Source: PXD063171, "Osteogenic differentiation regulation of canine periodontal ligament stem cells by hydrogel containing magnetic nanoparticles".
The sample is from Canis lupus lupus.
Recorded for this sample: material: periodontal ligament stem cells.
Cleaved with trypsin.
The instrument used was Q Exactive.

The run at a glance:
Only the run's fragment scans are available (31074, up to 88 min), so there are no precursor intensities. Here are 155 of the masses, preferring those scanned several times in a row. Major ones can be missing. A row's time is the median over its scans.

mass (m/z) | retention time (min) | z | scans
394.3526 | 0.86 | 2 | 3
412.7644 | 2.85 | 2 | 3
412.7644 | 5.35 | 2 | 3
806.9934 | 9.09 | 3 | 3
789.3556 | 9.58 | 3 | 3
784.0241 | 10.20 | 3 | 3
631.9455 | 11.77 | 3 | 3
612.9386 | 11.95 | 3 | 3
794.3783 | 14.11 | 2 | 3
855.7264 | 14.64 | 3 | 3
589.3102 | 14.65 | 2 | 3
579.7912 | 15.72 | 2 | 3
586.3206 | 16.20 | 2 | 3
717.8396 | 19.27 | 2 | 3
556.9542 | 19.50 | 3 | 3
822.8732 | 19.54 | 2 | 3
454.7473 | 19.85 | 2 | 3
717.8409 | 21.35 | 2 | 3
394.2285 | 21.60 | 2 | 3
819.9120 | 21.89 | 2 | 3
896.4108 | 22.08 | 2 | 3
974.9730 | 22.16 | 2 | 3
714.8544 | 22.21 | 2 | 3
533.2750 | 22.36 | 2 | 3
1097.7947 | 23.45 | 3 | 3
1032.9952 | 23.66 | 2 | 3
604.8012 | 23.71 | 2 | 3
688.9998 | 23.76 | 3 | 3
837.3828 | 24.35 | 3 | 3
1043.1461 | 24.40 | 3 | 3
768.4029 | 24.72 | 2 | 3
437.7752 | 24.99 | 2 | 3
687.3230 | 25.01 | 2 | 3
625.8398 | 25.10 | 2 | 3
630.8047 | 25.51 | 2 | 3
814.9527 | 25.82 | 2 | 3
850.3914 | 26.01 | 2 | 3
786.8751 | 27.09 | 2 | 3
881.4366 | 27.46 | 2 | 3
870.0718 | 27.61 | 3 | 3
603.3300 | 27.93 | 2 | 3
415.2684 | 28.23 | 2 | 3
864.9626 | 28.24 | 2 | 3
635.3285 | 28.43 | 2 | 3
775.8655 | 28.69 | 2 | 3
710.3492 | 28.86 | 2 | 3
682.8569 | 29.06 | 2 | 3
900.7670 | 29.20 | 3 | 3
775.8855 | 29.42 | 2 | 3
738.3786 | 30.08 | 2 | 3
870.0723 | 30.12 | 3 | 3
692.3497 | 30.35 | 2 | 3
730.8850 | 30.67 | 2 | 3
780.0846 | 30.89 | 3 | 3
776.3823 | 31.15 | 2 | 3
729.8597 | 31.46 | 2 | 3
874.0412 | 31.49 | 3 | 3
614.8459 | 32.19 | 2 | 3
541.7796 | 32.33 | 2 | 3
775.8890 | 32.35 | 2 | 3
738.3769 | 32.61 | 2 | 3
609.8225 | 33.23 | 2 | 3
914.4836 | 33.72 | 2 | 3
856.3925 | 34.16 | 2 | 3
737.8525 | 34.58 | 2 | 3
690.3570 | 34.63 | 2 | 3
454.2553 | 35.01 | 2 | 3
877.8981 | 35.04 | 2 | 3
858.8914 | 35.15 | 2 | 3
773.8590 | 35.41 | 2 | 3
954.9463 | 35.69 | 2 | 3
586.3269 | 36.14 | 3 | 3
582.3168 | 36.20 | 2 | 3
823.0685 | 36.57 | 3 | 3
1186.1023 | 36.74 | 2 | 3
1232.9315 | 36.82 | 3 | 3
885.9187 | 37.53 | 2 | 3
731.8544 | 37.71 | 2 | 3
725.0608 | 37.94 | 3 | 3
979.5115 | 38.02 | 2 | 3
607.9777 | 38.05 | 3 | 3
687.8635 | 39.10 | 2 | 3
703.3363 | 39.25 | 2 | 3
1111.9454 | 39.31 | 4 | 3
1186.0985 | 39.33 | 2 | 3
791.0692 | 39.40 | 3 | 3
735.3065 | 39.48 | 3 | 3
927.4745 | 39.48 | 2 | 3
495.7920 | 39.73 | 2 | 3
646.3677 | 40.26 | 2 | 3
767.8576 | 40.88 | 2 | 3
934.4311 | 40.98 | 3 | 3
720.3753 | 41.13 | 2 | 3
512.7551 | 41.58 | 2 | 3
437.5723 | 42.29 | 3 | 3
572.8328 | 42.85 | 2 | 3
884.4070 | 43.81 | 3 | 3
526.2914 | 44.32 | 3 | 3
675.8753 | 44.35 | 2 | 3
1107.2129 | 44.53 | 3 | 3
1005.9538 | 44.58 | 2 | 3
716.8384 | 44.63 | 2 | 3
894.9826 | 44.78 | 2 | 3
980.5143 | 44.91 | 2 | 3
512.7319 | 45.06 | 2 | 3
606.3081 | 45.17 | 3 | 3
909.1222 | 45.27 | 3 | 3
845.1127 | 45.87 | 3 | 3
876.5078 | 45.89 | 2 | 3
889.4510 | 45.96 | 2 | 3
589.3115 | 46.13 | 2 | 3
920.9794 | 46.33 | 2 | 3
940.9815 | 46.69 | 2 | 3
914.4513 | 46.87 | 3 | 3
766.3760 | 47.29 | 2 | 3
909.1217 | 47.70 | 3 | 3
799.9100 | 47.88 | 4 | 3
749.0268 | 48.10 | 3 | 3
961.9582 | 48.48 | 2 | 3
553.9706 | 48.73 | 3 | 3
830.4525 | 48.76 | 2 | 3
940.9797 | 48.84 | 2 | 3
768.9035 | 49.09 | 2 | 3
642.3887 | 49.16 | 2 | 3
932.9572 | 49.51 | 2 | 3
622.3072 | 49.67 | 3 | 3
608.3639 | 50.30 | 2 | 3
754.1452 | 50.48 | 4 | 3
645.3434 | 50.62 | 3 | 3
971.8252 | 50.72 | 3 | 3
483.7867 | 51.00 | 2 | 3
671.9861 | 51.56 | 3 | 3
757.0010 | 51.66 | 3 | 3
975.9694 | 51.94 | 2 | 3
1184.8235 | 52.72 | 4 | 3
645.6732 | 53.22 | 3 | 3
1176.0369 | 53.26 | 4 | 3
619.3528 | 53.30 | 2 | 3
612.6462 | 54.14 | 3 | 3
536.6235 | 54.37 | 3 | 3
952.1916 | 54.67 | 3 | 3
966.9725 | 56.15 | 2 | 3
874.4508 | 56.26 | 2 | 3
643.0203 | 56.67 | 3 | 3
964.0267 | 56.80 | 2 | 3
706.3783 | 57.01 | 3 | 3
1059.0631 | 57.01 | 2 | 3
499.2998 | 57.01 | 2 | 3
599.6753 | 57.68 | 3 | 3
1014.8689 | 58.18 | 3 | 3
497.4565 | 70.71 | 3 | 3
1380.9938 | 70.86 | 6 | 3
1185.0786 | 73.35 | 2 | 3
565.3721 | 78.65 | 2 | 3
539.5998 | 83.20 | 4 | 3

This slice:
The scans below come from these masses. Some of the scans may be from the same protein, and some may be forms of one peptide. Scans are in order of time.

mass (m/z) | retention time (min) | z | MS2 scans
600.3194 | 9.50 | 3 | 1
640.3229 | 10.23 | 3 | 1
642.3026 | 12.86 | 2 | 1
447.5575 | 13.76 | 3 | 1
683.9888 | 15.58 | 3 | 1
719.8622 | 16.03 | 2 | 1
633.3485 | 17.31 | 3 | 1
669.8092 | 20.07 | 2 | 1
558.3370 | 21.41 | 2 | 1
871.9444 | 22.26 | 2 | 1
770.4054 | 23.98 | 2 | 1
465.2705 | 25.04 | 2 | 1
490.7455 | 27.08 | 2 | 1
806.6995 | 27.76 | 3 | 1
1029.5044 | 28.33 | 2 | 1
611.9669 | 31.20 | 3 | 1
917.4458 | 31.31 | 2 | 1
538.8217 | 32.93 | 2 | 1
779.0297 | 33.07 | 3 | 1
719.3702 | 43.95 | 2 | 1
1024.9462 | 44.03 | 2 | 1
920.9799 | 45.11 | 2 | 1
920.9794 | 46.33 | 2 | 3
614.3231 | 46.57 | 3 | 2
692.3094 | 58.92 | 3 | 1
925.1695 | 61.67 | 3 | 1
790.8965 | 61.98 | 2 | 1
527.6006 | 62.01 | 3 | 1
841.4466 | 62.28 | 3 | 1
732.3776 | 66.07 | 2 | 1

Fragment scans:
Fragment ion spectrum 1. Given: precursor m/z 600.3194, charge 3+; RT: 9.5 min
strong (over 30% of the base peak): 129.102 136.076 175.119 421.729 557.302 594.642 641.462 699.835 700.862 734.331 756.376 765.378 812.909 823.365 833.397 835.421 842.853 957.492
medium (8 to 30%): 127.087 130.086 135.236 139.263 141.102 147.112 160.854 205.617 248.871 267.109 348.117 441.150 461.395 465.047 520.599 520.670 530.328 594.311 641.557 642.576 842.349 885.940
Peaks accounted for: 175.119 (y_1); 530.328 (y_4); 957.492 (y_8); 700.862 (y_12²⁺); 765.378 (y_13²⁺); 557.302 (b_5); 421.729 (b_7²⁺); 699.835 (b_12²⁺); 756.376 (b_13²⁺); 812.909 (b_14²⁺); 127.087 (b_2-NH3²⁺); 594.311 (p-H2O³⁺); 594.642 (p-NH3³⁺)
Possible identities: {"IRETGERPSNEEILR": "confident"}
From: Mitochondrial proton/calcium exchanger protein (LETM1, A0A8C0QPW4)

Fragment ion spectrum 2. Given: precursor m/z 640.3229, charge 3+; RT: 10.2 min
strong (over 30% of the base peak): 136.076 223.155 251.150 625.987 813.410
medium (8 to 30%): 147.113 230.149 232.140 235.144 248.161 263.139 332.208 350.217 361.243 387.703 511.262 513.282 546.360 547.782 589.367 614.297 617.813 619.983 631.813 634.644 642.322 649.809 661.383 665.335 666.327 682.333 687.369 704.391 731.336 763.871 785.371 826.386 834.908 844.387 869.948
Peaks accounted for: 147.113 (y_1); 248.161 (y_2); 361.243 (y_3); 589.367 (y_5); 704.391 (y_6); 785.371 (y_13²⁺); 834.908 (y_14²⁺); 251.150 (b_2); 350.217 (b_3); 513.282 (b_4); 642.322 (b_5); 844.387 (b_7); 230.149 (y_2-H2O); 687.369 (y_6-NH3); 332.208 (b_3-H2O); 223.155 (a_2); 634.644 (p-NH3³⁺); 235.144 (int. VY-CO); 263.139 (int. VY); 136.076 (imm. Y)
Possible identities: {"HLVYESDQDKDGK[+43.0058]LTK": "tentative", "HLVYESDQDK[+43.0058]DGKLTK": "doubtful"}
Localization is not certain.
From: Calumenin (CALU, A0A8P0P795)

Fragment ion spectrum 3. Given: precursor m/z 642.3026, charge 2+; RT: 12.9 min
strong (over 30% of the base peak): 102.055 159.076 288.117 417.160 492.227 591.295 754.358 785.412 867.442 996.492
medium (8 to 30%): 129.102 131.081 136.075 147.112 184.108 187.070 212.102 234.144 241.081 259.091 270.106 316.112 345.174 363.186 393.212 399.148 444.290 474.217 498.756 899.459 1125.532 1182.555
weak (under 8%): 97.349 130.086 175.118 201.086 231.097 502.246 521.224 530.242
Peaks accounted for: 147.112 (y_1); 234.144 (y_2); 363.186 (y_3); 492.227 (y_4); 591.295 (y_5); 754.358 (y_6); 867.442 (y_7); 996.492 (y_8); 1125.532 (y_9); 1182.555 (y_10); 159.076 (b_2); 288.117 (b_3); 417.160 (b_4); 530.242 (b_5); 129.102 (y_1-H2O); 130.086 (y_1-NH3); 345.174 (y_3-H2O); 474.217 (y_4-H2O); 270.106 (b_3-H2O); 399.148 (b_4-H2O); 131.081 (a_2); 502.246 (a_5); 187.070 (int. GE); 231.097 (int. EE-CO); 241.081 (int. EE-H2O); 259.091 (int. EE); 316.112 (int. GEE); 521.224 (int. YVEE); 102.055 (imm. E); 136.075 (imm. Y)
Possible identities: {"TGEEIYVEESK": "confident"}
From: Mitochondrial proton/calcium exchanger protein (LETM1, A0A8C0QPW4)

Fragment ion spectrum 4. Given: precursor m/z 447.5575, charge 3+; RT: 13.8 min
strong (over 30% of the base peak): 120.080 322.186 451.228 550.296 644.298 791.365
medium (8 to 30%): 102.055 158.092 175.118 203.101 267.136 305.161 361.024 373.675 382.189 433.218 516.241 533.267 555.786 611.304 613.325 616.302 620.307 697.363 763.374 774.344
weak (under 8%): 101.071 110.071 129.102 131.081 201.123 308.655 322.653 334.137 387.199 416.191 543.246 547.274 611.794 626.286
Peaks accounted for: 175.118 (y_1); 322.186 (y_2); 451.228 (y_3); 550.296 (y_4); 697.363 (y_5); 555.786 (y_8²⁺); 620.307 (y_9²⁺); 387.199 (b_3); 516.241 (b_4); 644.298 (b_5); 322.653 (b_5²⁺); 791.365 (b_6); 158.092 (y_1-NH3); 305.161 (y_2-NH3); 433.218 (y_3-H2O); 533.267 (y_4-NH3); 267.136 (y_4-NH3²⁺); 547.274 (y_8-NH3²⁺); 611.304 (y_9-H2O²⁺); 611.794 (y_9-NH3²⁺); 626.286 (b_5-H2O); 774.344 (b_6-NH3); 203.101 (a_2); 616.302 (a_5); 763.374 (a_6); 543.246 (int. EREQ); 101.071 (imm. Q); 102.055 (imm. E); 120.080 (imm. F)
Possible identities: {"TEREQFVEFR": "confident"}
From: Calumenin (CALU, A0A8P0P795)

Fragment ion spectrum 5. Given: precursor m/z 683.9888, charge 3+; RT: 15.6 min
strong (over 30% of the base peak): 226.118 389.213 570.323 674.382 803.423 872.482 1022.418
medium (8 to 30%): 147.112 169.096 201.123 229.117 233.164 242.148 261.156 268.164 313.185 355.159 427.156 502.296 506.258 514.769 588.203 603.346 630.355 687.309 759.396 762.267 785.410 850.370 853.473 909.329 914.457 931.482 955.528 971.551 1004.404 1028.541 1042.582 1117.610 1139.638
Peaks accounted for: 147.112 (y_1); 389.213 (y_4); 502.296 (y_5); 603.346 (y_6); 674.382 (y_7); 803.423 (y_8); 931.482 (y_9); 1028.541 (y_10); 514.769 (y_10²⁺); 261.156 (b_2); 687.309 (b_6); 850.370 (b_7); 1022.418 (b_9); 785.410 (y_8-H2O); 914.457 (y_9-NH3); 506.258 (y_10-NH3²⁺); 1004.404 (b_9-H2O); 233.164 (a_2); 226.118 (int. PQ); 242.148 (int. LGA); 355.159 (int. PQE); 427.156 (int. SSHD)
Possible identities: {"LFSSHDYGDPQEATLGANK": "confident"}
From: peptidylprolyl isomerase (FKBP10, A0A8C0YU11)

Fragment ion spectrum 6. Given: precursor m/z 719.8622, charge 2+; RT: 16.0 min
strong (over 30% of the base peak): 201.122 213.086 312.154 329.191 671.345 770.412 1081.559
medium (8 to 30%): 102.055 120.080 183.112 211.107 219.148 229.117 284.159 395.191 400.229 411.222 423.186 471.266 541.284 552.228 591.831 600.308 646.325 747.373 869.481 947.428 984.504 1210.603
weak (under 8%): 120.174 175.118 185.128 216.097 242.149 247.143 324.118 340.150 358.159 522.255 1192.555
Peaks accounted for: 175.118 (y_1); 329.191 (y_3); 400.229 (y_4); 471.266 (y_5); 600.308 (y_6); 671.345 (y_7); 770.412 (y_8); 869.481 (y_9); 984.504 (y_10); 1081.559 (y_11); 541.284 (y_11²⁺); 1210.603 (y_12); 229.117 (b_2); 358.159 (b_3); 211.107 (b_2-H2O); 340.150 (b_3-H2O); 552.228 (b_5-H2O); 102.055 (a_1); 201.122 (a_2); 213.086 (int. PD); 312.154 (int. PDV); 411.222 (int. PDVV)
Possible identities: {"EVEPDVVAEAAPGR": "confident"}
From: Mitochondrial proton/calcium exchanger protein (LETM1, A0A8C0QPW4)

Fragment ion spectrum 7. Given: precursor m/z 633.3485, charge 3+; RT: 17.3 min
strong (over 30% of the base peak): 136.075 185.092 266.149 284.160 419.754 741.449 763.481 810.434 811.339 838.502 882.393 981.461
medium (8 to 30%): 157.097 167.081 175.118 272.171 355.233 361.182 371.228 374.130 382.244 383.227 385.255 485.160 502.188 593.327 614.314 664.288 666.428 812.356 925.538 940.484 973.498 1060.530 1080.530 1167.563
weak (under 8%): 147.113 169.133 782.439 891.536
Peaks accounted for: 147.113 (y_1); 741.449 (y_7); 838.502 (y_8); 419.754 (y_8²⁺); 925.538 (y_9); 371.228 (b_3); 614.314 (b_6); 810.434 (b_8); 973.498 (b_9); 1060.530 (b_10); 782.439 (a_8); 593.327 (int. PPVEVA); 136.075 (imm. Y)
Possible identities: {"KLEEGGPVYSPPVEVAVK": "fairly confident"}
From: Mitochondrial proton/calcium exchanger protein (LETM1, A0A8C0QPW4)

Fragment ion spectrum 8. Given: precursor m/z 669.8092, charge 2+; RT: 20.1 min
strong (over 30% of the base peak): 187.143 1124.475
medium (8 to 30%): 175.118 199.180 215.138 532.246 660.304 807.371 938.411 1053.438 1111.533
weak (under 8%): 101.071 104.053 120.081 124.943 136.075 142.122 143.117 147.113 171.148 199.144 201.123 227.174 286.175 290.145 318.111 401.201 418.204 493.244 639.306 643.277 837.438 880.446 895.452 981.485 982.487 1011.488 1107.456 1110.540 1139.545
Peaks accounted for: 175.118 (y_1); 290.145 (y_2); 418.204 (y_3); 660.304 (y_5); 938.411 (y_7); 1053.438 (y_8); 1124.475 (y_9); 215.138 (b_2); 286.175 (b_3); 401.201 (b_4); 532.246 (b_5); 807.371 (b_7); 643.277 (y_5-NH3); 1107.456 (y_9-NH3); 187.143 (a_2); 318.111 (int. ADM); 101.071 (imm. Q); 104.053 (imm. M); 120.081 (imm. F)
Possible identities: {"TIADMFQNQDR": "confident"}
From: peptidylprolyl isomerase (FKBP10, A0A8C0YU11)

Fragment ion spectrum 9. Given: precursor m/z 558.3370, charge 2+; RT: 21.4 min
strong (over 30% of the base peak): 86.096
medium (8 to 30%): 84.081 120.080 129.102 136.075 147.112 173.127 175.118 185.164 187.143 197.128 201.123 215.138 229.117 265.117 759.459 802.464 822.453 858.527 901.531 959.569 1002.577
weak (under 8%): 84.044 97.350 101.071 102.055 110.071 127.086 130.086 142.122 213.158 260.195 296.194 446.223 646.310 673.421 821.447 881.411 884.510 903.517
Peaks accounted for: 147.112 (y_1); 260.195 (y_2); 673.421 (y_5); 802.464 (y_6); 901.531 (y_7); 1002.577 (y_8); 215.138 (b_2); 129.102 (y_1-H2O); 130.086 (y_1-NH3); 884.510 (y_7-NH3); 197.128 (b_2-H2O); 296.194 (b_3-H2O); 187.143 (a_2); 173.127 (int. TV-CO); 201.123 (int. TV); 229.117 (int. VE); 84.044 (imm. E-H2O); 84.081 (imm. K-NH3); 86.096 (imm. L/I); 102.055 (imm. E)
Possible identities: {"ITVEELK[+43.0058]LK": "fairly confident"}
From: peptidylprolyl isomerase (FKBP10, A0A8C0YU11)

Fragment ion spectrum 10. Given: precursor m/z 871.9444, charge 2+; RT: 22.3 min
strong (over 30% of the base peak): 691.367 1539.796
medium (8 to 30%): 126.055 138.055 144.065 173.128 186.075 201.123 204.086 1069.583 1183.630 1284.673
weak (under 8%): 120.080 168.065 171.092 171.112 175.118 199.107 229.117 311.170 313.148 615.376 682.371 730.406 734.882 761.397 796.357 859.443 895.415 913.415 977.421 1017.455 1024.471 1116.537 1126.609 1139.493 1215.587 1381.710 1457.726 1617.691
Peaks accounted for: 175.118 (y_1); 615.376 (y_5); 730.406 (y_6); 859.443 (y_7); 1069.583 (y_9); 1126.609 (y_10); 1183.630 (y_11); 1284.673 (y_12); 1381.710 (y_13); 691.367 (y_13²⁺); 734.882 (y_14²⁺); 138.055 (HexNAc fragment oxonium); 144.065 (HexNAc fragment oxonium); 168.065 (HexNAc-2H2O oxonium); 186.075 (HexNAc-H2O oxonium); 204.086 (HexNAc oxonium); 1539.796 (Y0); 171.112 (int. PT-CO); 199.107 (int. PT); 313.148 (int. PTGG)
Possible identities: {"ASPTGGPLEDVVIER with O-linked sugar of composition HexNAc1 (+203.079 Da); the site is not settled": "fairly confident"}
From: peptidylprolyl isomerase (FKBP10, A0A8C0YU11)

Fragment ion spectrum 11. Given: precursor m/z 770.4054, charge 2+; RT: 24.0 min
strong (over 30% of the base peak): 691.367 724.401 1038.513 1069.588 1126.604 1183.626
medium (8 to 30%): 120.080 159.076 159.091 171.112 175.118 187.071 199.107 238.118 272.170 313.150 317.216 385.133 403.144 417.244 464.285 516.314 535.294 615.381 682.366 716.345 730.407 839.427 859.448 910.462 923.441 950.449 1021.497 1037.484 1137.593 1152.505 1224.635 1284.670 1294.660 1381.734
Peaks accounted for: 175.118 (y_1); 417.244 (y_3); 516.314 (y_4); 615.381 (y_5); 730.407 (y_6); 859.448 (y_7); 1069.588 (y_9); 535.294 (y_9²⁺); 1126.604 (y_10); 1183.626 (y_11); 1284.670 (y_12); 1381.734 (y_13); 691.367 (y_13²⁺); 159.076 (b_2); 682.366 (y_13-H2O²⁺); 238.118 (b_3-H2O); 171.112 (int. PT-CO); 199.107 (int. PT); 313.150 (int. PTGG)
Possible identities: {"ASPTGGPLEDVVIER": "confident"}
From: peptidylprolyl isomerase (FKBP10, A0A8C0YU11)
Likely also present: VTWDSSFC[+57.0215]AVNPR (2+, m/z 769.86): 272.170 (y_2); 716.345 (y_6); 950.449 (y_8); 1037.484 (y_9); 1152.505 (y_10)

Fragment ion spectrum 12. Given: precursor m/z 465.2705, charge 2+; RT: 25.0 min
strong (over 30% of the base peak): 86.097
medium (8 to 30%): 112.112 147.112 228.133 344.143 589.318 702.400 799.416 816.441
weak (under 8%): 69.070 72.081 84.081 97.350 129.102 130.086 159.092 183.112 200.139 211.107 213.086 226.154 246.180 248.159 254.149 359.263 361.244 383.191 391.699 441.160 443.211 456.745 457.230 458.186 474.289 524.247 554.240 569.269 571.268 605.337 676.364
Peaks accounted for: 147.112 (y_1); 246.180 (y_2); 359.263 (y_3); 474.289 (y_4); 589.318 (y_5); 702.400 (y_6); 816.441 (y_7); 228.133 (b_2); 571.268 (b_5); 129.102 (y_1-H2O); 130.086 (y_1-NH3); 799.416 (y_7-NH3); 211.107 (b_2-NH3); 554.240 (b_5-NH3); 200.139 (a_2); 344.143 (int. IDD); 443.211 (int. DDLV); 457.230 (int. IDDL); 458.186 (int. NIDD); 72.081 (imm. V); 84.081 (imm. K-NH3); 86.097 (imm. L/I)
Possible identities: {"INIDDLVK": "confident"}
From: Mitochondrial proton/calcium exchanger protein (LETM1, A0A8C0QPW4)

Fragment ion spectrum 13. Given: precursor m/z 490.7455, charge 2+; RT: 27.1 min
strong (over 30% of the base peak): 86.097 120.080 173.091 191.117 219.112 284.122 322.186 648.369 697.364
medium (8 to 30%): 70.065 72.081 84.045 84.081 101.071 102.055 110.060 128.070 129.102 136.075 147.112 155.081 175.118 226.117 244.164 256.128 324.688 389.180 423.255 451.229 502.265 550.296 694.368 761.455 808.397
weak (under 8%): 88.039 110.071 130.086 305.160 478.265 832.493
Compared with scan 4, the neutral mass is about 360.17 Da lighter. Shared peaks include scan 4's y_1, y_2, y_3, y_4 and y_5. Shifted by that mass: scan 4's b_5 to 284.122 (b_2 here).
Peaks accounted for: 175.118 (y_1); 322.186 (y_2); 451.229 (y_3); 550.296 (y_4); 697.364 (y_5); 284.122 (b_2); 305.160 (y_2-NH3); 808.397 (y_6-NH3); 128.070 (a_1); 256.128 (a_2); 72.081 (imm. V); 84.045 (imm. E-H2O); 101.071 (imm. Q); 102.055 (imm. E); 120.080 (imm. F)
Possible identities: {"[+26.0157]-EQFVEFR": "fairly confident"}
From: Calumenin (CALU, A0A8P0P795)

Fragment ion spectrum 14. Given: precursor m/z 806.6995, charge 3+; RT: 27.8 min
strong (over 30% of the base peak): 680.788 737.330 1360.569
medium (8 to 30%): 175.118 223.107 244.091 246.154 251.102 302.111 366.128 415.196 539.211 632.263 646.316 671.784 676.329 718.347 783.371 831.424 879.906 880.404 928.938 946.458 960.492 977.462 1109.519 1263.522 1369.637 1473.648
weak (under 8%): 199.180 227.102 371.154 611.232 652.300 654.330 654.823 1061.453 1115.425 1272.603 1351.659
Peaks accounted for: 175.118 (y_1); 246.154 (y_2); 646.316 (y_6); 783.371 (y_7); 1061.453 (y_9); 1263.522 (y_11); 632.263 (y_11²⁺); 1360.569 (y_12); 680.788 (y_12²⁺); 1473.648 (y_13); 737.330 (y_13²⁺); 671.784 (y_12-H2O²⁺); 302.111 (int. DW); 366.128 (int. SDY); 415.196 (int. DWI)
Possible identities: {"EETK[+43.0058]DWILPSDYDHAEAEAR": "doubtful"}
From: Calumenin (CALU, A0A8P0P795), if the peptide is right

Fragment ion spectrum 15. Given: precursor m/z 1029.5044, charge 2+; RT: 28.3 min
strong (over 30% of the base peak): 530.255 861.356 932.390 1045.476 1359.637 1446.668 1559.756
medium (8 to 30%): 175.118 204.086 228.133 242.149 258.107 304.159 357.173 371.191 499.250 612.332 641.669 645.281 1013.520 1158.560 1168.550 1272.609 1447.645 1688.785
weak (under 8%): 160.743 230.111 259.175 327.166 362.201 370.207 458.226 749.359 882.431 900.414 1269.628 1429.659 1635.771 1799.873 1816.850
Peaks accounted for: 175.118 (y_1); 304.159 (y_2); 530.255 (y_4); 645.281 (y_5); 861.356 (y_7); 932.390 (y_8); 1045.476 (y_9); 1158.560 (y_10); 1272.609 (y_11); 1359.637 (y_12); 1446.668 (y_13); 1559.756 (y_14); 1688.785 (y_15); 1816.850 (y_16); 242.149 (b_3); 370.207 (b_4); 499.250 (b_5); 612.332 (b_6); 1013.520 (b_10); 900.414 (y_16-NH3²⁺); 882.431 (b_9-H2O); 228.133 (int. VQ); 230.111 (int. QE-CO); 258.107 (int. QE); 357.173 (int. VQE); 371.191 (int. QEL); 458.226 (int. QELS)
Possible identities: {"AAVQELSSNILASEDPEER": "confident"}
From: Presenilin-1 (PSEN1, Q6RH31)

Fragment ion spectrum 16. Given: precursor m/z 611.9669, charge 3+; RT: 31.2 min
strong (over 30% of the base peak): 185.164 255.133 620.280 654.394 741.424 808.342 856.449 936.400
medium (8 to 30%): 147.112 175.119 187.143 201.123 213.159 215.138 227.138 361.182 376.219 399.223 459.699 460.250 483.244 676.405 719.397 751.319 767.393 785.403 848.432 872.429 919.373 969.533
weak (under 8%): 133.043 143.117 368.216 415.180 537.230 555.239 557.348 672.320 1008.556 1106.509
Peaks accounted for: 175.119 (y_1); 361.182 (y_3); 460.250 (y_4); 620.280 (y_5); 751.319 (y_6); 808.342 (y_7); 936.400 (y_8); 1106.509 (y_10); 213.159 (b_2); 399.223 (b_4); 785.403 (b_8); 919.373 (y_8-NH3); 459.699 (y_8-H2O²⁺); 767.393 (b_8-H2O); 185.164 (a_2); 415.180 (int. EGLD); 133.043 (imm. C(cam))
Possible identities: {"VIEGLDTGLQGMC[+57.0215]VGER": "confident"}
From: peptidylprolyl isomerase (FKBP10, A0A8C0YU11)

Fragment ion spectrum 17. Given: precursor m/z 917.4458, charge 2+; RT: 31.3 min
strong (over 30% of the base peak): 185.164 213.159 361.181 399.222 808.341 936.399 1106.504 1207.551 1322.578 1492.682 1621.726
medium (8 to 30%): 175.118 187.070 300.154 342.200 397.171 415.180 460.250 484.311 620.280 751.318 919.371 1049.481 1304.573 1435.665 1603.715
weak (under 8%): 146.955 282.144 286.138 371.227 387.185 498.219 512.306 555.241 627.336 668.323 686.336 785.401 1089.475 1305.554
The same neutral mass as scan 16, at another charge and at about the same time. Recurring here: scan 16's y_1, y_3, y_4, y_5, y_6, y_7, y_8 and y_10.
Peaks accounted for: 175.118 (y_1); 361.181 (y_3); 460.250 (y_4); 620.280 (y_5); 751.318 (y_6); 808.341 (y_7); 936.399 (y_8); 1049.481 (y_9); 1106.504 (y_10); 1207.551 (y_11); 1322.578 (y_12); 1435.665 (y_13); 1492.682 (y_14); 1621.726 (y_15); 213.159 (b_2); 342.200 (b_3); 399.222 (b_4); 512.306 (b_5); 627.336 (b_6); 785.401 (b_8); 919.371 (y_8-NH3); 1089.475 (y_10-NH3); 1304.573 (y_12-H2O); 1305.554 (y_12-NH3); 1603.715 (y_15-H2O); 185.164 (a_2); 371.227 (a_4); 484.311 (a_5); 187.070 (int. EG); 282.144 (int. IEG-H2O); 286.138 (int. GLD); 300.154 (int. IEG); 387.185 (int. GLDT); 415.180 (int. EGLD)
Possible identities: {"VIEGLDTGLQGMC[+57.0215]VGER": "confident"}
From: peptidylprolyl isomerase (FKBP10, A0A8C0YU11)

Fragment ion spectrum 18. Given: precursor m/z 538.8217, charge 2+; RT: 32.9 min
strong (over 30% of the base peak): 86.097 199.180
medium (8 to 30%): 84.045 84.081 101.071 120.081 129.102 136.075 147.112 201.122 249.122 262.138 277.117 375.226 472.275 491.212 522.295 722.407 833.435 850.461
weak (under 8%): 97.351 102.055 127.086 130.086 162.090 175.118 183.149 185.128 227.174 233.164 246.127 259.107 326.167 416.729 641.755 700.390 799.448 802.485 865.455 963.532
Peaks accounted for: 147.112 (y_1); 262.138 (y_2); 375.226 (y_3); 522.295 (y_4); 722.407 (y_6); 850.461 (y_7); 963.532 (y_8); 227.174 (b_2); 129.102 (y_1-H2O); 130.086 (y_1-NH3); 833.435 (y_7-NH3); 416.729 (y_7-H2O²⁺); 199.180 (a_2); 201.122 (int. SL); 84.045 (imm. Q-NH3); 84.081 (imm. K-NH3); 86.097 (imm. L/I); 101.071 (imm. Q); 120.081 (imm. F)
Possible identities: {"LLQSLFLDK": "confident"}
From: Golgi associated kinase 1B (GASK1B, A0A8C0MDK9)

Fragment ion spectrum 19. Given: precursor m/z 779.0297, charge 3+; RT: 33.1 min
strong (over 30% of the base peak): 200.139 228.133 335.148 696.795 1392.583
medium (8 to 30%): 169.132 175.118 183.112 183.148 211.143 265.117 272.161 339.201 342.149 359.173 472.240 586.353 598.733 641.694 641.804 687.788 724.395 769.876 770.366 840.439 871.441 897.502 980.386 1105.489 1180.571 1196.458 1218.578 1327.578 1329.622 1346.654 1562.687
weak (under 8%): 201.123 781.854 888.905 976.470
Peaks accounted for: 175.118 (y_1); 335.148 (y_2); 980.386 (y_7); 1196.458 (y_9); 598.733 (y_9²⁺); 1392.583 (y_11); 696.795 (y_11²⁺); 1562.687 (y_13); 781.854 (y_13²⁺); 888.905 (y_15²⁺); 228.133 (b_2); 359.173 (b_3); 687.788 (y_11-H2O²⁺); 342.149 (b_3-NH3); 200.139 (a_2); 183.112 (int. VT-H2O); 183.148 (int. IP-CO); 201.123 (int. VT); 211.143 (int. IP); 265.117 (int. TY); 272.161 (int. TLG)
Possible identities: {"NLMAETLGIPVTDHTYEDC[+57.0215]R": "fairly confident"}
From: Lysophosphatidylcholine acyltransferase 2 (LPCAT2, A0A8C0S2N3)

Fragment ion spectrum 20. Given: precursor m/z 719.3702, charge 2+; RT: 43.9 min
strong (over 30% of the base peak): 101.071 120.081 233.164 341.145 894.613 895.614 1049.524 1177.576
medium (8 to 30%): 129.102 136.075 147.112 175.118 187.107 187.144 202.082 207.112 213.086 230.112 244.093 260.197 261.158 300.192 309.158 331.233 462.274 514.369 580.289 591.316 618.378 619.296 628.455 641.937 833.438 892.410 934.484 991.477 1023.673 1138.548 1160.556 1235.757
Peaks accounted for: 147.112 (y_1); 260.197 (y_2); 331.233 (y_3); 462.274 (y_4); 591.316 (y_5); 833.438 (y_7); 934.484 (y_8); 1049.524 (y_9); 1177.576 (y_10); 261.158 (b_2); 129.102 (y_1-H2O); 1160.556 (y_10-NH3); 580.289 (y_10-H2O²⁺); 233.164 (a_2); 244.093 (int. QD); 101.071 (imm. Q); 120.081 (imm. F)
Possible identities: {"FLQDTIEEMALK": "confident"}
From: Mitochondrial proton/calcium exchanger protein (LETM1, A0A8C0QPW4)

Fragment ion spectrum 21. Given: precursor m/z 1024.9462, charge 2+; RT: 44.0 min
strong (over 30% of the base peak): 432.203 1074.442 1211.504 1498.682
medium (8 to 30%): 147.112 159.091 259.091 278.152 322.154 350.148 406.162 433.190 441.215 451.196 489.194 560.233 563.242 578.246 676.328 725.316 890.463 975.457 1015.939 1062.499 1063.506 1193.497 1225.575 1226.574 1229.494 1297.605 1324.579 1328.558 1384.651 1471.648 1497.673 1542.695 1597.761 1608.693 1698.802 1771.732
Peaks accounted for: 147.112 (y_1); 278.152 (y_2); 441.215 (y_3); 1074.442 (y_8); 1211.504 (y_9); 1324.579 (y_10); 1471.648 (y_11); 1542.695 (y_12); 259.091 (b_2); 406.162 (b_3); 578.246 (b_5); 725.316 (b_6); 975.457 (b_8); 1608.693 (b_13); 1771.732 (b_14); 1193.497 (y_9-H2O); 489.194 (b_4-H2O); 560.233 (b_5-H2O); 1015.939 (p-H2O²⁺)
Possible identities: {"EEFTAFLHPEEYDYMK": "fairly confident"}
From: Calumenin (CALU, A0A8P0P795)

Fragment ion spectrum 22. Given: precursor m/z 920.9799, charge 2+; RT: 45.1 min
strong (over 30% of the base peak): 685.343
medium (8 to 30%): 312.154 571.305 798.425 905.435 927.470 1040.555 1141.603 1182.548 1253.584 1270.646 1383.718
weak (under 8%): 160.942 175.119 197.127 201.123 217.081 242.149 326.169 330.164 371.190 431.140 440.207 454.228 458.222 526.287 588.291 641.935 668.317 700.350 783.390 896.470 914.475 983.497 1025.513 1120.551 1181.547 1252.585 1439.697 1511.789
Peaks accounted for: 175.119 (y_1); 588.291 (y_5); 685.343 (y_6); 798.425 (y_7); 927.470 (y_8); 1040.555 (y_9); 1141.603 (y_10); 1270.646 (y_11); 1383.718 (y_12); 1511.789 (y_13); 217.081 (b_2); 330.164 (b_3); 458.222 (b_4); 571.305 (b_5); 700.350 (b_6); 914.475 (b_8); 668.317 (y_6-NH3); 312.154 (b_3-H2O); 440.207 (b_4-H2O); 783.390 (b_7-H2O); 896.470 (b_8-H2O); 1025.513 (b_9-H2O); 242.149 (int. IQ); 371.190 (int. QLE)
Possible identities: {"DTIQLETLELPPGC[+57.0215]VR": "confident"}
From: peptidylprolyl isomerase (FKBP10, A0A8C0YU11)

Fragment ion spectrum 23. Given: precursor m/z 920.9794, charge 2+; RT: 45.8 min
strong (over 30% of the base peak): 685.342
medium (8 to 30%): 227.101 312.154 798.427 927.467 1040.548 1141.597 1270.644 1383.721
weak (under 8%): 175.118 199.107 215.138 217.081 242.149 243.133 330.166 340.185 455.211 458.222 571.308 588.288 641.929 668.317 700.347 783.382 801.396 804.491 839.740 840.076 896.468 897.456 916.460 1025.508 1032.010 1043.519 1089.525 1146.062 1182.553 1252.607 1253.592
Same precursor as scan 22. Recurring here: scan 22's y_5, y_6, y_7, y_8, y_9, y_10, y_11 and y_12.
Peaks accounted for: 175.118 (y_1); 588.288 (y_5); 685.342 (y_6); 798.427 (y_7); 927.467 (y_8); 1040.548 (y_9); 1141.597 (y_10); 1270.644 (y_11); 1383.721 (y_12); 217.081 (b_2); 330.166 (b_3); 458.222 (b_4); 571.308 (b_5); 700.347 (b_6); 801.396 (b_7); 1043.519 (b_9); 668.317 (y_6-NH3); 312.154 (b_3-H2O); 783.382 (b_7-H2O); 896.468 (b_8-H2O); 897.456 (b_8-NH3); 1025.508 (b_9-H2O); 215.138 (int. TI); 242.149 (int. IQ); 243.133 (int. LE); 340.185 (int. ELP)
Possible identities: {"DTIQLETLELPPGC[+57.0215]VR": "confident"}
From: peptidylprolyl isomerase (FKBP10, A0A8C0YU11)

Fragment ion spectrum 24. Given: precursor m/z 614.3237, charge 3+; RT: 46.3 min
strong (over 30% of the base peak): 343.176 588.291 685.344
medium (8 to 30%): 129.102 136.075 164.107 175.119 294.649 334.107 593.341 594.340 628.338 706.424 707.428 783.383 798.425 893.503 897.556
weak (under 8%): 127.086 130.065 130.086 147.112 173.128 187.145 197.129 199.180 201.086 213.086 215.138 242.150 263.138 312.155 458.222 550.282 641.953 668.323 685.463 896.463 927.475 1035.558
Same neutral mass as scan 22, at another charge. Shared peaks include scan 22's b_4, y_1, y_5, y_6, y_7 and y_8.
Peaks accounted for: 175.119 (y_1); 588.291 (y_5); 294.649 (y_5²⁺); 685.344 (y_6); 343.176 (y_6²⁺); 798.425 (y_7); 927.475 (y_8); 458.222 (b_4); 668.323 (y_6-NH3); 312.155 (b_3-H2O); 783.383 (b_7-H2O); 896.463 (b_8-H2O); 187.145 (int. TI-CO); 197.129 (int. TI-H2O); 215.138 (int. TI); 242.150 (int. IQ)
Possible identities: {"DTIQLETLELPPGC[+57.0215]VR": "fairly confident"}
From: peptidylprolyl isomerase (FKBP10, A0A8C0YU11)

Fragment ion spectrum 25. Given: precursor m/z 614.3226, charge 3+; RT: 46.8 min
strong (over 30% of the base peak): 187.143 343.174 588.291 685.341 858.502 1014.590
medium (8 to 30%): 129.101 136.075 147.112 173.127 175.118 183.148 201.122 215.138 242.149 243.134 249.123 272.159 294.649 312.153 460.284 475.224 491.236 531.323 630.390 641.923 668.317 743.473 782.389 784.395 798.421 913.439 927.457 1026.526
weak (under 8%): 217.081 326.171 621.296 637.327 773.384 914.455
The same neutral mass as scan 22, at another charge, but 2 min later. Shared peaks include scan 22's b_2, y_1, y_5, y_6, y_7 and y_8.
Peaks accounted for: 175.118 (y_1); 491.236 (y_4); 588.291 (y_5); 294.649 (y_5²⁺); 685.341 (y_6); 343.174 (y_6²⁺); 798.421 (y_7); 927.457 (y_8); 217.081 (b_2); 668.317 (y_6-NH3); 312.153 (b_3-H2O)
Possible identities: {"DTIQLETLELPPGC[+57.0215]VR": "fairly confident"}
From: peptidylprolyl isomerase (FKBP10, A0A8C0YU11)

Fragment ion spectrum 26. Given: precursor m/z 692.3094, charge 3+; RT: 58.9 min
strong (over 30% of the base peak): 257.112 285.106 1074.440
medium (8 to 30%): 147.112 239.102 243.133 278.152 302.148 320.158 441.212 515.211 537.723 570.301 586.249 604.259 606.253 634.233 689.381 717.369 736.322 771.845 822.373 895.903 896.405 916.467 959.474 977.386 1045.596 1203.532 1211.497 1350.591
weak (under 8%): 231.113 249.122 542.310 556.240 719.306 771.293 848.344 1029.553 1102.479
Against scan 21, the neutral mass is about 26.03 Da heavier. Recurring here: that scan's y_1, y_2, y_3, y_8 and y_9.
Peaks accounted for: 147.112 (y_1); 278.152 (y_2); 441.212 (y_3); 556.240 (y_4); 719.306 (y_5); 848.344 (y_6); 977.386 (y_7); 1074.440 (y_8); 537.723 (y_8²⁺); 1211.497 (y_9); 606.253 (y_9²⁺); 736.322 (y_11²⁺); 771.845 (y_12²⁺); 822.373 (y_13²⁺); 895.903 (y_14²⁺); 285.106 (b_2); 604.259 (b_5); 515.211 (b_4-H2O); 586.249 (b_5-H2O); 257.112 (a_2); 231.113 (int. FT-H2O); 249.122 (int. FT); 302.148 (int. FTA-H2O); 320.158 (int. FTA); 634.233 (int. PEEYD); 896.405 (y_14²⁺+i)
Possible identities: {"[+26.0157]-EEFTAFLHPEEYDYMK": "fairly confident"}
From: Calumenin (CALU, A0A8P0P795)

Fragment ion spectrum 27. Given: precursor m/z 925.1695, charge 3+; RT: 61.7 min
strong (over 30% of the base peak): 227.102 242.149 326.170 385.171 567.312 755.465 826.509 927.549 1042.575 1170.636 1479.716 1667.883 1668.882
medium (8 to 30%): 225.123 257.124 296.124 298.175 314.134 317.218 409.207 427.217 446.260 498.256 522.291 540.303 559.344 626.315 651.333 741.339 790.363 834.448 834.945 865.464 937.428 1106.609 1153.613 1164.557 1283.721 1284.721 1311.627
Peaks accounted for: 317.218 (y_3); 446.260 (y_4); 559.344 (y_5); 755.465 (y_7); 826.509 (y_8); 927.549 (y_9); 1042.575 (y_10); 1170.636 (y_11); 1283.721 (y_12); 1667.883 (y_16); 834.448 (y_16²⁺); 242.149 (b_2); 567.312 (b_5); 1106.609 (b_10); 225.123 (b_2-NH3); 227.102 (int. PE); 296.124 (int. PSE-H2O); 298.175 (int. LPS); 314.134 (int. PSE); 326.170 (int. PEV); 385.171 (int. PSEA); 427.217 (int. PEVT); 498.256 (int. PSEAL); 540.303 (int. PEVTL); 626.315 (int. PSEALQ); 651.333 (int. PEVPEV); 834.945 (y_16²⁺+i); 1284.721 (y_12+i); 1668.882 (y_16+i)
Possible identities: {"LQPEVPEVTLPSEALQDTAPVLEGLK": "confident"}
From: Mitochondrial proton/calcium exchanger protein (LETM1, A0A8C0QPW4)

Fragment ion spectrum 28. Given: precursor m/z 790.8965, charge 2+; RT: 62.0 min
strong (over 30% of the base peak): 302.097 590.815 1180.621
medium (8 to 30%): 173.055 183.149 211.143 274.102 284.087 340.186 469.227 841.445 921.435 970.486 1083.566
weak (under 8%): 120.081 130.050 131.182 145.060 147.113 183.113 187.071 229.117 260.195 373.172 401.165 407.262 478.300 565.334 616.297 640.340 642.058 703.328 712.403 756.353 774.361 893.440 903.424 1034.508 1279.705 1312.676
Peaks accounted for: 147.113 (y_1); 260.195 (y_2); 407.262 (y_3); 478.300 (y_4); 565.334 (y_5); 712.403 (y_6); 841.445 (y_7); 970.486 (y_8); 1083.566 (y_9); 1180.621 (y_10); 590.815 (y_10²⁺); 1279.705 (y_11); 640.340 (y_11²⁺); 173.055 (b_2); 302.097 (b_3); 401.165 (b_4); 284.087 (b_3-H2O); 145.060 (a_2); 274.102 (a_3); 373.172 (a_4); 183.149 (int. PL-CO); 187.071 (int. GE); 211.143 (int. PL); 229.117 (int. EV); 340.186 (int. PLE); 469.227 (int. PLEE); 616.297 (int. PLEEF); 703.328 (int. PLEEFS); 120.081 (imm. F)
Possible identities: {"DGEVPLEEFSAFIK": "confident"}
From: peptidylprolyl isomerase (FKBP10, A0A8C0YU11)

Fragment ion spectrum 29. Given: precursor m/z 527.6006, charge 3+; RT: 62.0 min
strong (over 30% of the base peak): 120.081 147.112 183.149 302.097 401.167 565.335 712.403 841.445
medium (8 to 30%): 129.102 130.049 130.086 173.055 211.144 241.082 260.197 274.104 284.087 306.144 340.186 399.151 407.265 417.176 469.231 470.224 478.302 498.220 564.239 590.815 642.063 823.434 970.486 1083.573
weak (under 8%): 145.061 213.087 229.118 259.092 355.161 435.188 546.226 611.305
Same neutral mass as scan 28, in a different charge state and at about the same time. Recurring here: that scan's y_3, y_4, y_5, y_6, y_7, y_8, y_9 and y_10²⁺.
Peaks accounted for: 147.112 (y_1); 260.197 (y_2); 407.265 (y_3); 478.302 (y_4); 565.335 (y_5); 712.403 (y_6); 841.445 (y_7); 970.486 (y_8); 1083.573 (y_9); 590.815 (y_10²⁺); 173.055 (b_2); 302.097 (b_3); 401.167 (b_4); 498.220 (b_5); 611.305 (b_6); 129.102 (y_1-H2O); 130.086 (y_1-NH3); 823.434 (y_7-H2O); 284.087 (b_3-H2O); 145.061 (a_2); 274.104 (a_3); 470.224 (a_5); 183.149 (int. PL-CO); 211.144 (int. PL); 229.118 (int. EV); 241.082 (int. EE-H2O); 259.092 (int. EE); 306.144 (int. FSA); 340.186 (int. PLE); 435.188 (int. EFSA); 469.231 (int. PLEE); 120.081 (imm. F)
Possible identities: {"DGEVPLEEFSAFIK": "confident"}
From: peptidylprolyl isomerase (FKBP10, A0A8C0YU11)

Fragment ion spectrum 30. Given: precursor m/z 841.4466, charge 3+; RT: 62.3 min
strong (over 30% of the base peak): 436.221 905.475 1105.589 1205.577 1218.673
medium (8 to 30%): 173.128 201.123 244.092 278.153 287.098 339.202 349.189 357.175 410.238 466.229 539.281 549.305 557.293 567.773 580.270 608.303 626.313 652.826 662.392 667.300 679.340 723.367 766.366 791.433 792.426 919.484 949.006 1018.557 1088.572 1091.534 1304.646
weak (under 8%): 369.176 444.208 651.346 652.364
Peaks accounted for: 278.153 (y_2); 349.189 (y_3); 436.221 (y_4); 549.305 (y_5); 662.392 (y_6); 791.433 (y_7); 905.475 (y_8); 1018.557 (y_9); 1105.589 (y_10); 1218.673 (y_11); 949.006 (y_18²⁺); 339.202 (b_4); 410.238 (b_5); 539.281 (b_6); 626.313 (b_7); 723.367 (b_8); 919.484 (b_10); 1091.534 (b_12); 1205.577 (b_13); 1304.646 (b_14); 1088.572 (y_10-NH3); 608.303 (b_7-H2O); 173.128 (int. IS-CO); 201.123 (int. IS); 244.092 (int. NE); 287.098 (int. GDN); 357.175 (int. INE); 369.176 (int. PAAE); 444.208 (int. SINE); 466.229 (int. PPVGD); 580.270 (int. PPVGDN)
Possible identities: {"LGPAAESPPVGDNVISINELISAMK": "confident"}
From: Mitochondrial proton/calcium exchanger protein (LETM1, A0A8C0QPW4)

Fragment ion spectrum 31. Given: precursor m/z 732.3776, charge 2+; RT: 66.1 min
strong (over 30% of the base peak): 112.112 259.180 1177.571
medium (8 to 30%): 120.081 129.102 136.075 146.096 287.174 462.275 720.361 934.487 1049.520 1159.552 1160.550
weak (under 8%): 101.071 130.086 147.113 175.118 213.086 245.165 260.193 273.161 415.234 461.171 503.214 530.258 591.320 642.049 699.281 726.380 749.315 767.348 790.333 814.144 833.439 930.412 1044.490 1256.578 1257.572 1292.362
Relative to scan 20, this peptide measures about 26.01 Da heavier. Recurring here: scan 20's y_1, y_2, y_4, y_5, y_7, y_8, y_9 and y_10. Moved by the same mass: scan 20's b_2 to 287.174.
Peaks accounted for: 147.113 (y_1); 260.193 (y_2); 462.275 (y_4); 591.320 (y_5); 720.361 (y_6); 833.439 (y_7); 934.487 (y_8); 1049.520 (y_9); 1177.571 (y_10); 287.174 (b_2); 415.234 (b_3); 530.258 (b_4); 129.102 (y_1-H2O); 130.086 (y_1-NH3); 1159.552 (y_10-H2O); 1160.550 (y_10-NH3); 726.380 (b_6-H2O); 146.096 (a_1); 259.180 (a_2); 461.171 (int. EEMA); 503.214 (int. IEEM); 101.071 (imm. Q); 120.081 (imm. F)
Possible identities: {"[+26.0157]-FLQDTIEEMALK": "leaning"}
From: Mitochondrial proton/calcium exchanger protein (LETM1, A0A8C0QPW4), if the peptide is right

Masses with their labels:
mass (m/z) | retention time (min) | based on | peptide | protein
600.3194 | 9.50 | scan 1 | IRETGERPSNEEILR | LETM1
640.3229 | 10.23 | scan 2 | HLVYESDQDKDGK[+43.0058]LTK (site uncertain) | CALU
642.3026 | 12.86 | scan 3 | TGEEIYVEESK | LETM1
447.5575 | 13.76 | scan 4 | TEREQFVEFR | CALU
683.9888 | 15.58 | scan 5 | LFSSHDYGDPQEATLGANK | FKBP10
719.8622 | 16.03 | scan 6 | EVEPDVVAEAAPGR | LETM1
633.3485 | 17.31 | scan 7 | KLEEGGPVYSPPVEVAVK | LETM1
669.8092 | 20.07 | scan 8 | TIADMFQNQDR | FKBP10
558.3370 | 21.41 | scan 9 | ITVEELK[+43.0058]LK | FKBP10
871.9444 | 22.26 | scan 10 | ASPTGGPLEDVVIER with O-linked sugar of composition HexNAc1 (+203.079 Da) (unlocalised) | FKBP10
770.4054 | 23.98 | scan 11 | ASPTGGPLEDVVIER | FKBP10
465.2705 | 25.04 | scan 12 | INIDDLVK | LETM1
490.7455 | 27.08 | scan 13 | [+26.0157]-EQFVEFR | CALU
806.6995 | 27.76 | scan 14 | EETK[+43.0058]DWILPSDYDHAEAEAR (only a guess) | CALU, if the peptide is right
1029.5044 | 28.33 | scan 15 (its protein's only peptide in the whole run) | AAVQELSSNILASEDPEER | PSEN1 (rests on one peptide)
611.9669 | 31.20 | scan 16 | VIEGLDTGLQGMC[+57.0215]VGER | FKBP10
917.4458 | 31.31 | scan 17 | VIEGLDTGLQGMC[+57.0215]VGER | FKBP10
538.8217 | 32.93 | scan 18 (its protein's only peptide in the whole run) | LLQSLFLDK | GASK1B (rests on one peptide)
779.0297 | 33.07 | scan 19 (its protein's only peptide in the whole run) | NLMAETLGIPVTDHTYEDC[+57.0215]R | LPCAT2 (rests on one peptide)
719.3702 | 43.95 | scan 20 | FLQDTIEEMALK | LETM1
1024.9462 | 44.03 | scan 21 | EEFTAFLHPEEYDYMK | CALU
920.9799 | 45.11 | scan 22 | DTIQLETLELPPGC[+57.0215]VR | FKBP10
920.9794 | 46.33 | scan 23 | DTIQLETLELPPGC[+57.0215]VR | FKBP10
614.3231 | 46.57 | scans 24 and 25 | DTIQLETLELPPGC[+57.0215]VR | FKBP10
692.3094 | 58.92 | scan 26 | [+26.0157]-EEFTAFLHPEEYDYMK | CALU
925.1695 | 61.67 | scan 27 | LQPEVPEVTLPSEALQDTAPVLEGLK | LETM1
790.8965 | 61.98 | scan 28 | DGEVPLEEFSAFIK | FKBP10
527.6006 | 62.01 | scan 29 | DGEVPLEEFSAFIK | FKBP10
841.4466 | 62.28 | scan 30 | LGPAAESPPVGDNVISINELISAMK | LETM1
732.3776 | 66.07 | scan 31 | [+26.0157]-FLQDTIEEMALK (uncertain) | LETM1, if the peptide is right

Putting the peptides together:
- Scans 1, 3, 6, 7, 12, 20, 27 and 30: 8 peptides of Mitochondrial proton/calcium exchanger protein (LETM1, A0A8C0QPW4). These scans cover residues 235-252, 365-376, 395-409, 597-610, 615-640, 697-707, 739-763 and 788-795 of its 844 residues. Scan 31 may belong here too.
- Scans 2, 4, 13, 21 and 26: 4 peptides of Calumenin (CALU, A0A8P0P795). These scans cover residues 265-280, 323-332 and 363-378 of its 406 residues. Scan 14 may belong here too.
- Scans 5, 8, 9, 10, 11, 16, 17, 22, 23, 24, 25, 28 and 29: 7 peptides of peptidylprolyl isomerase (FKBP10, A0A8C0YU11). These scans cover residues 34-48, 266-281, 416-451, 514-527, 546-556 and 562-570 of its 582 residues.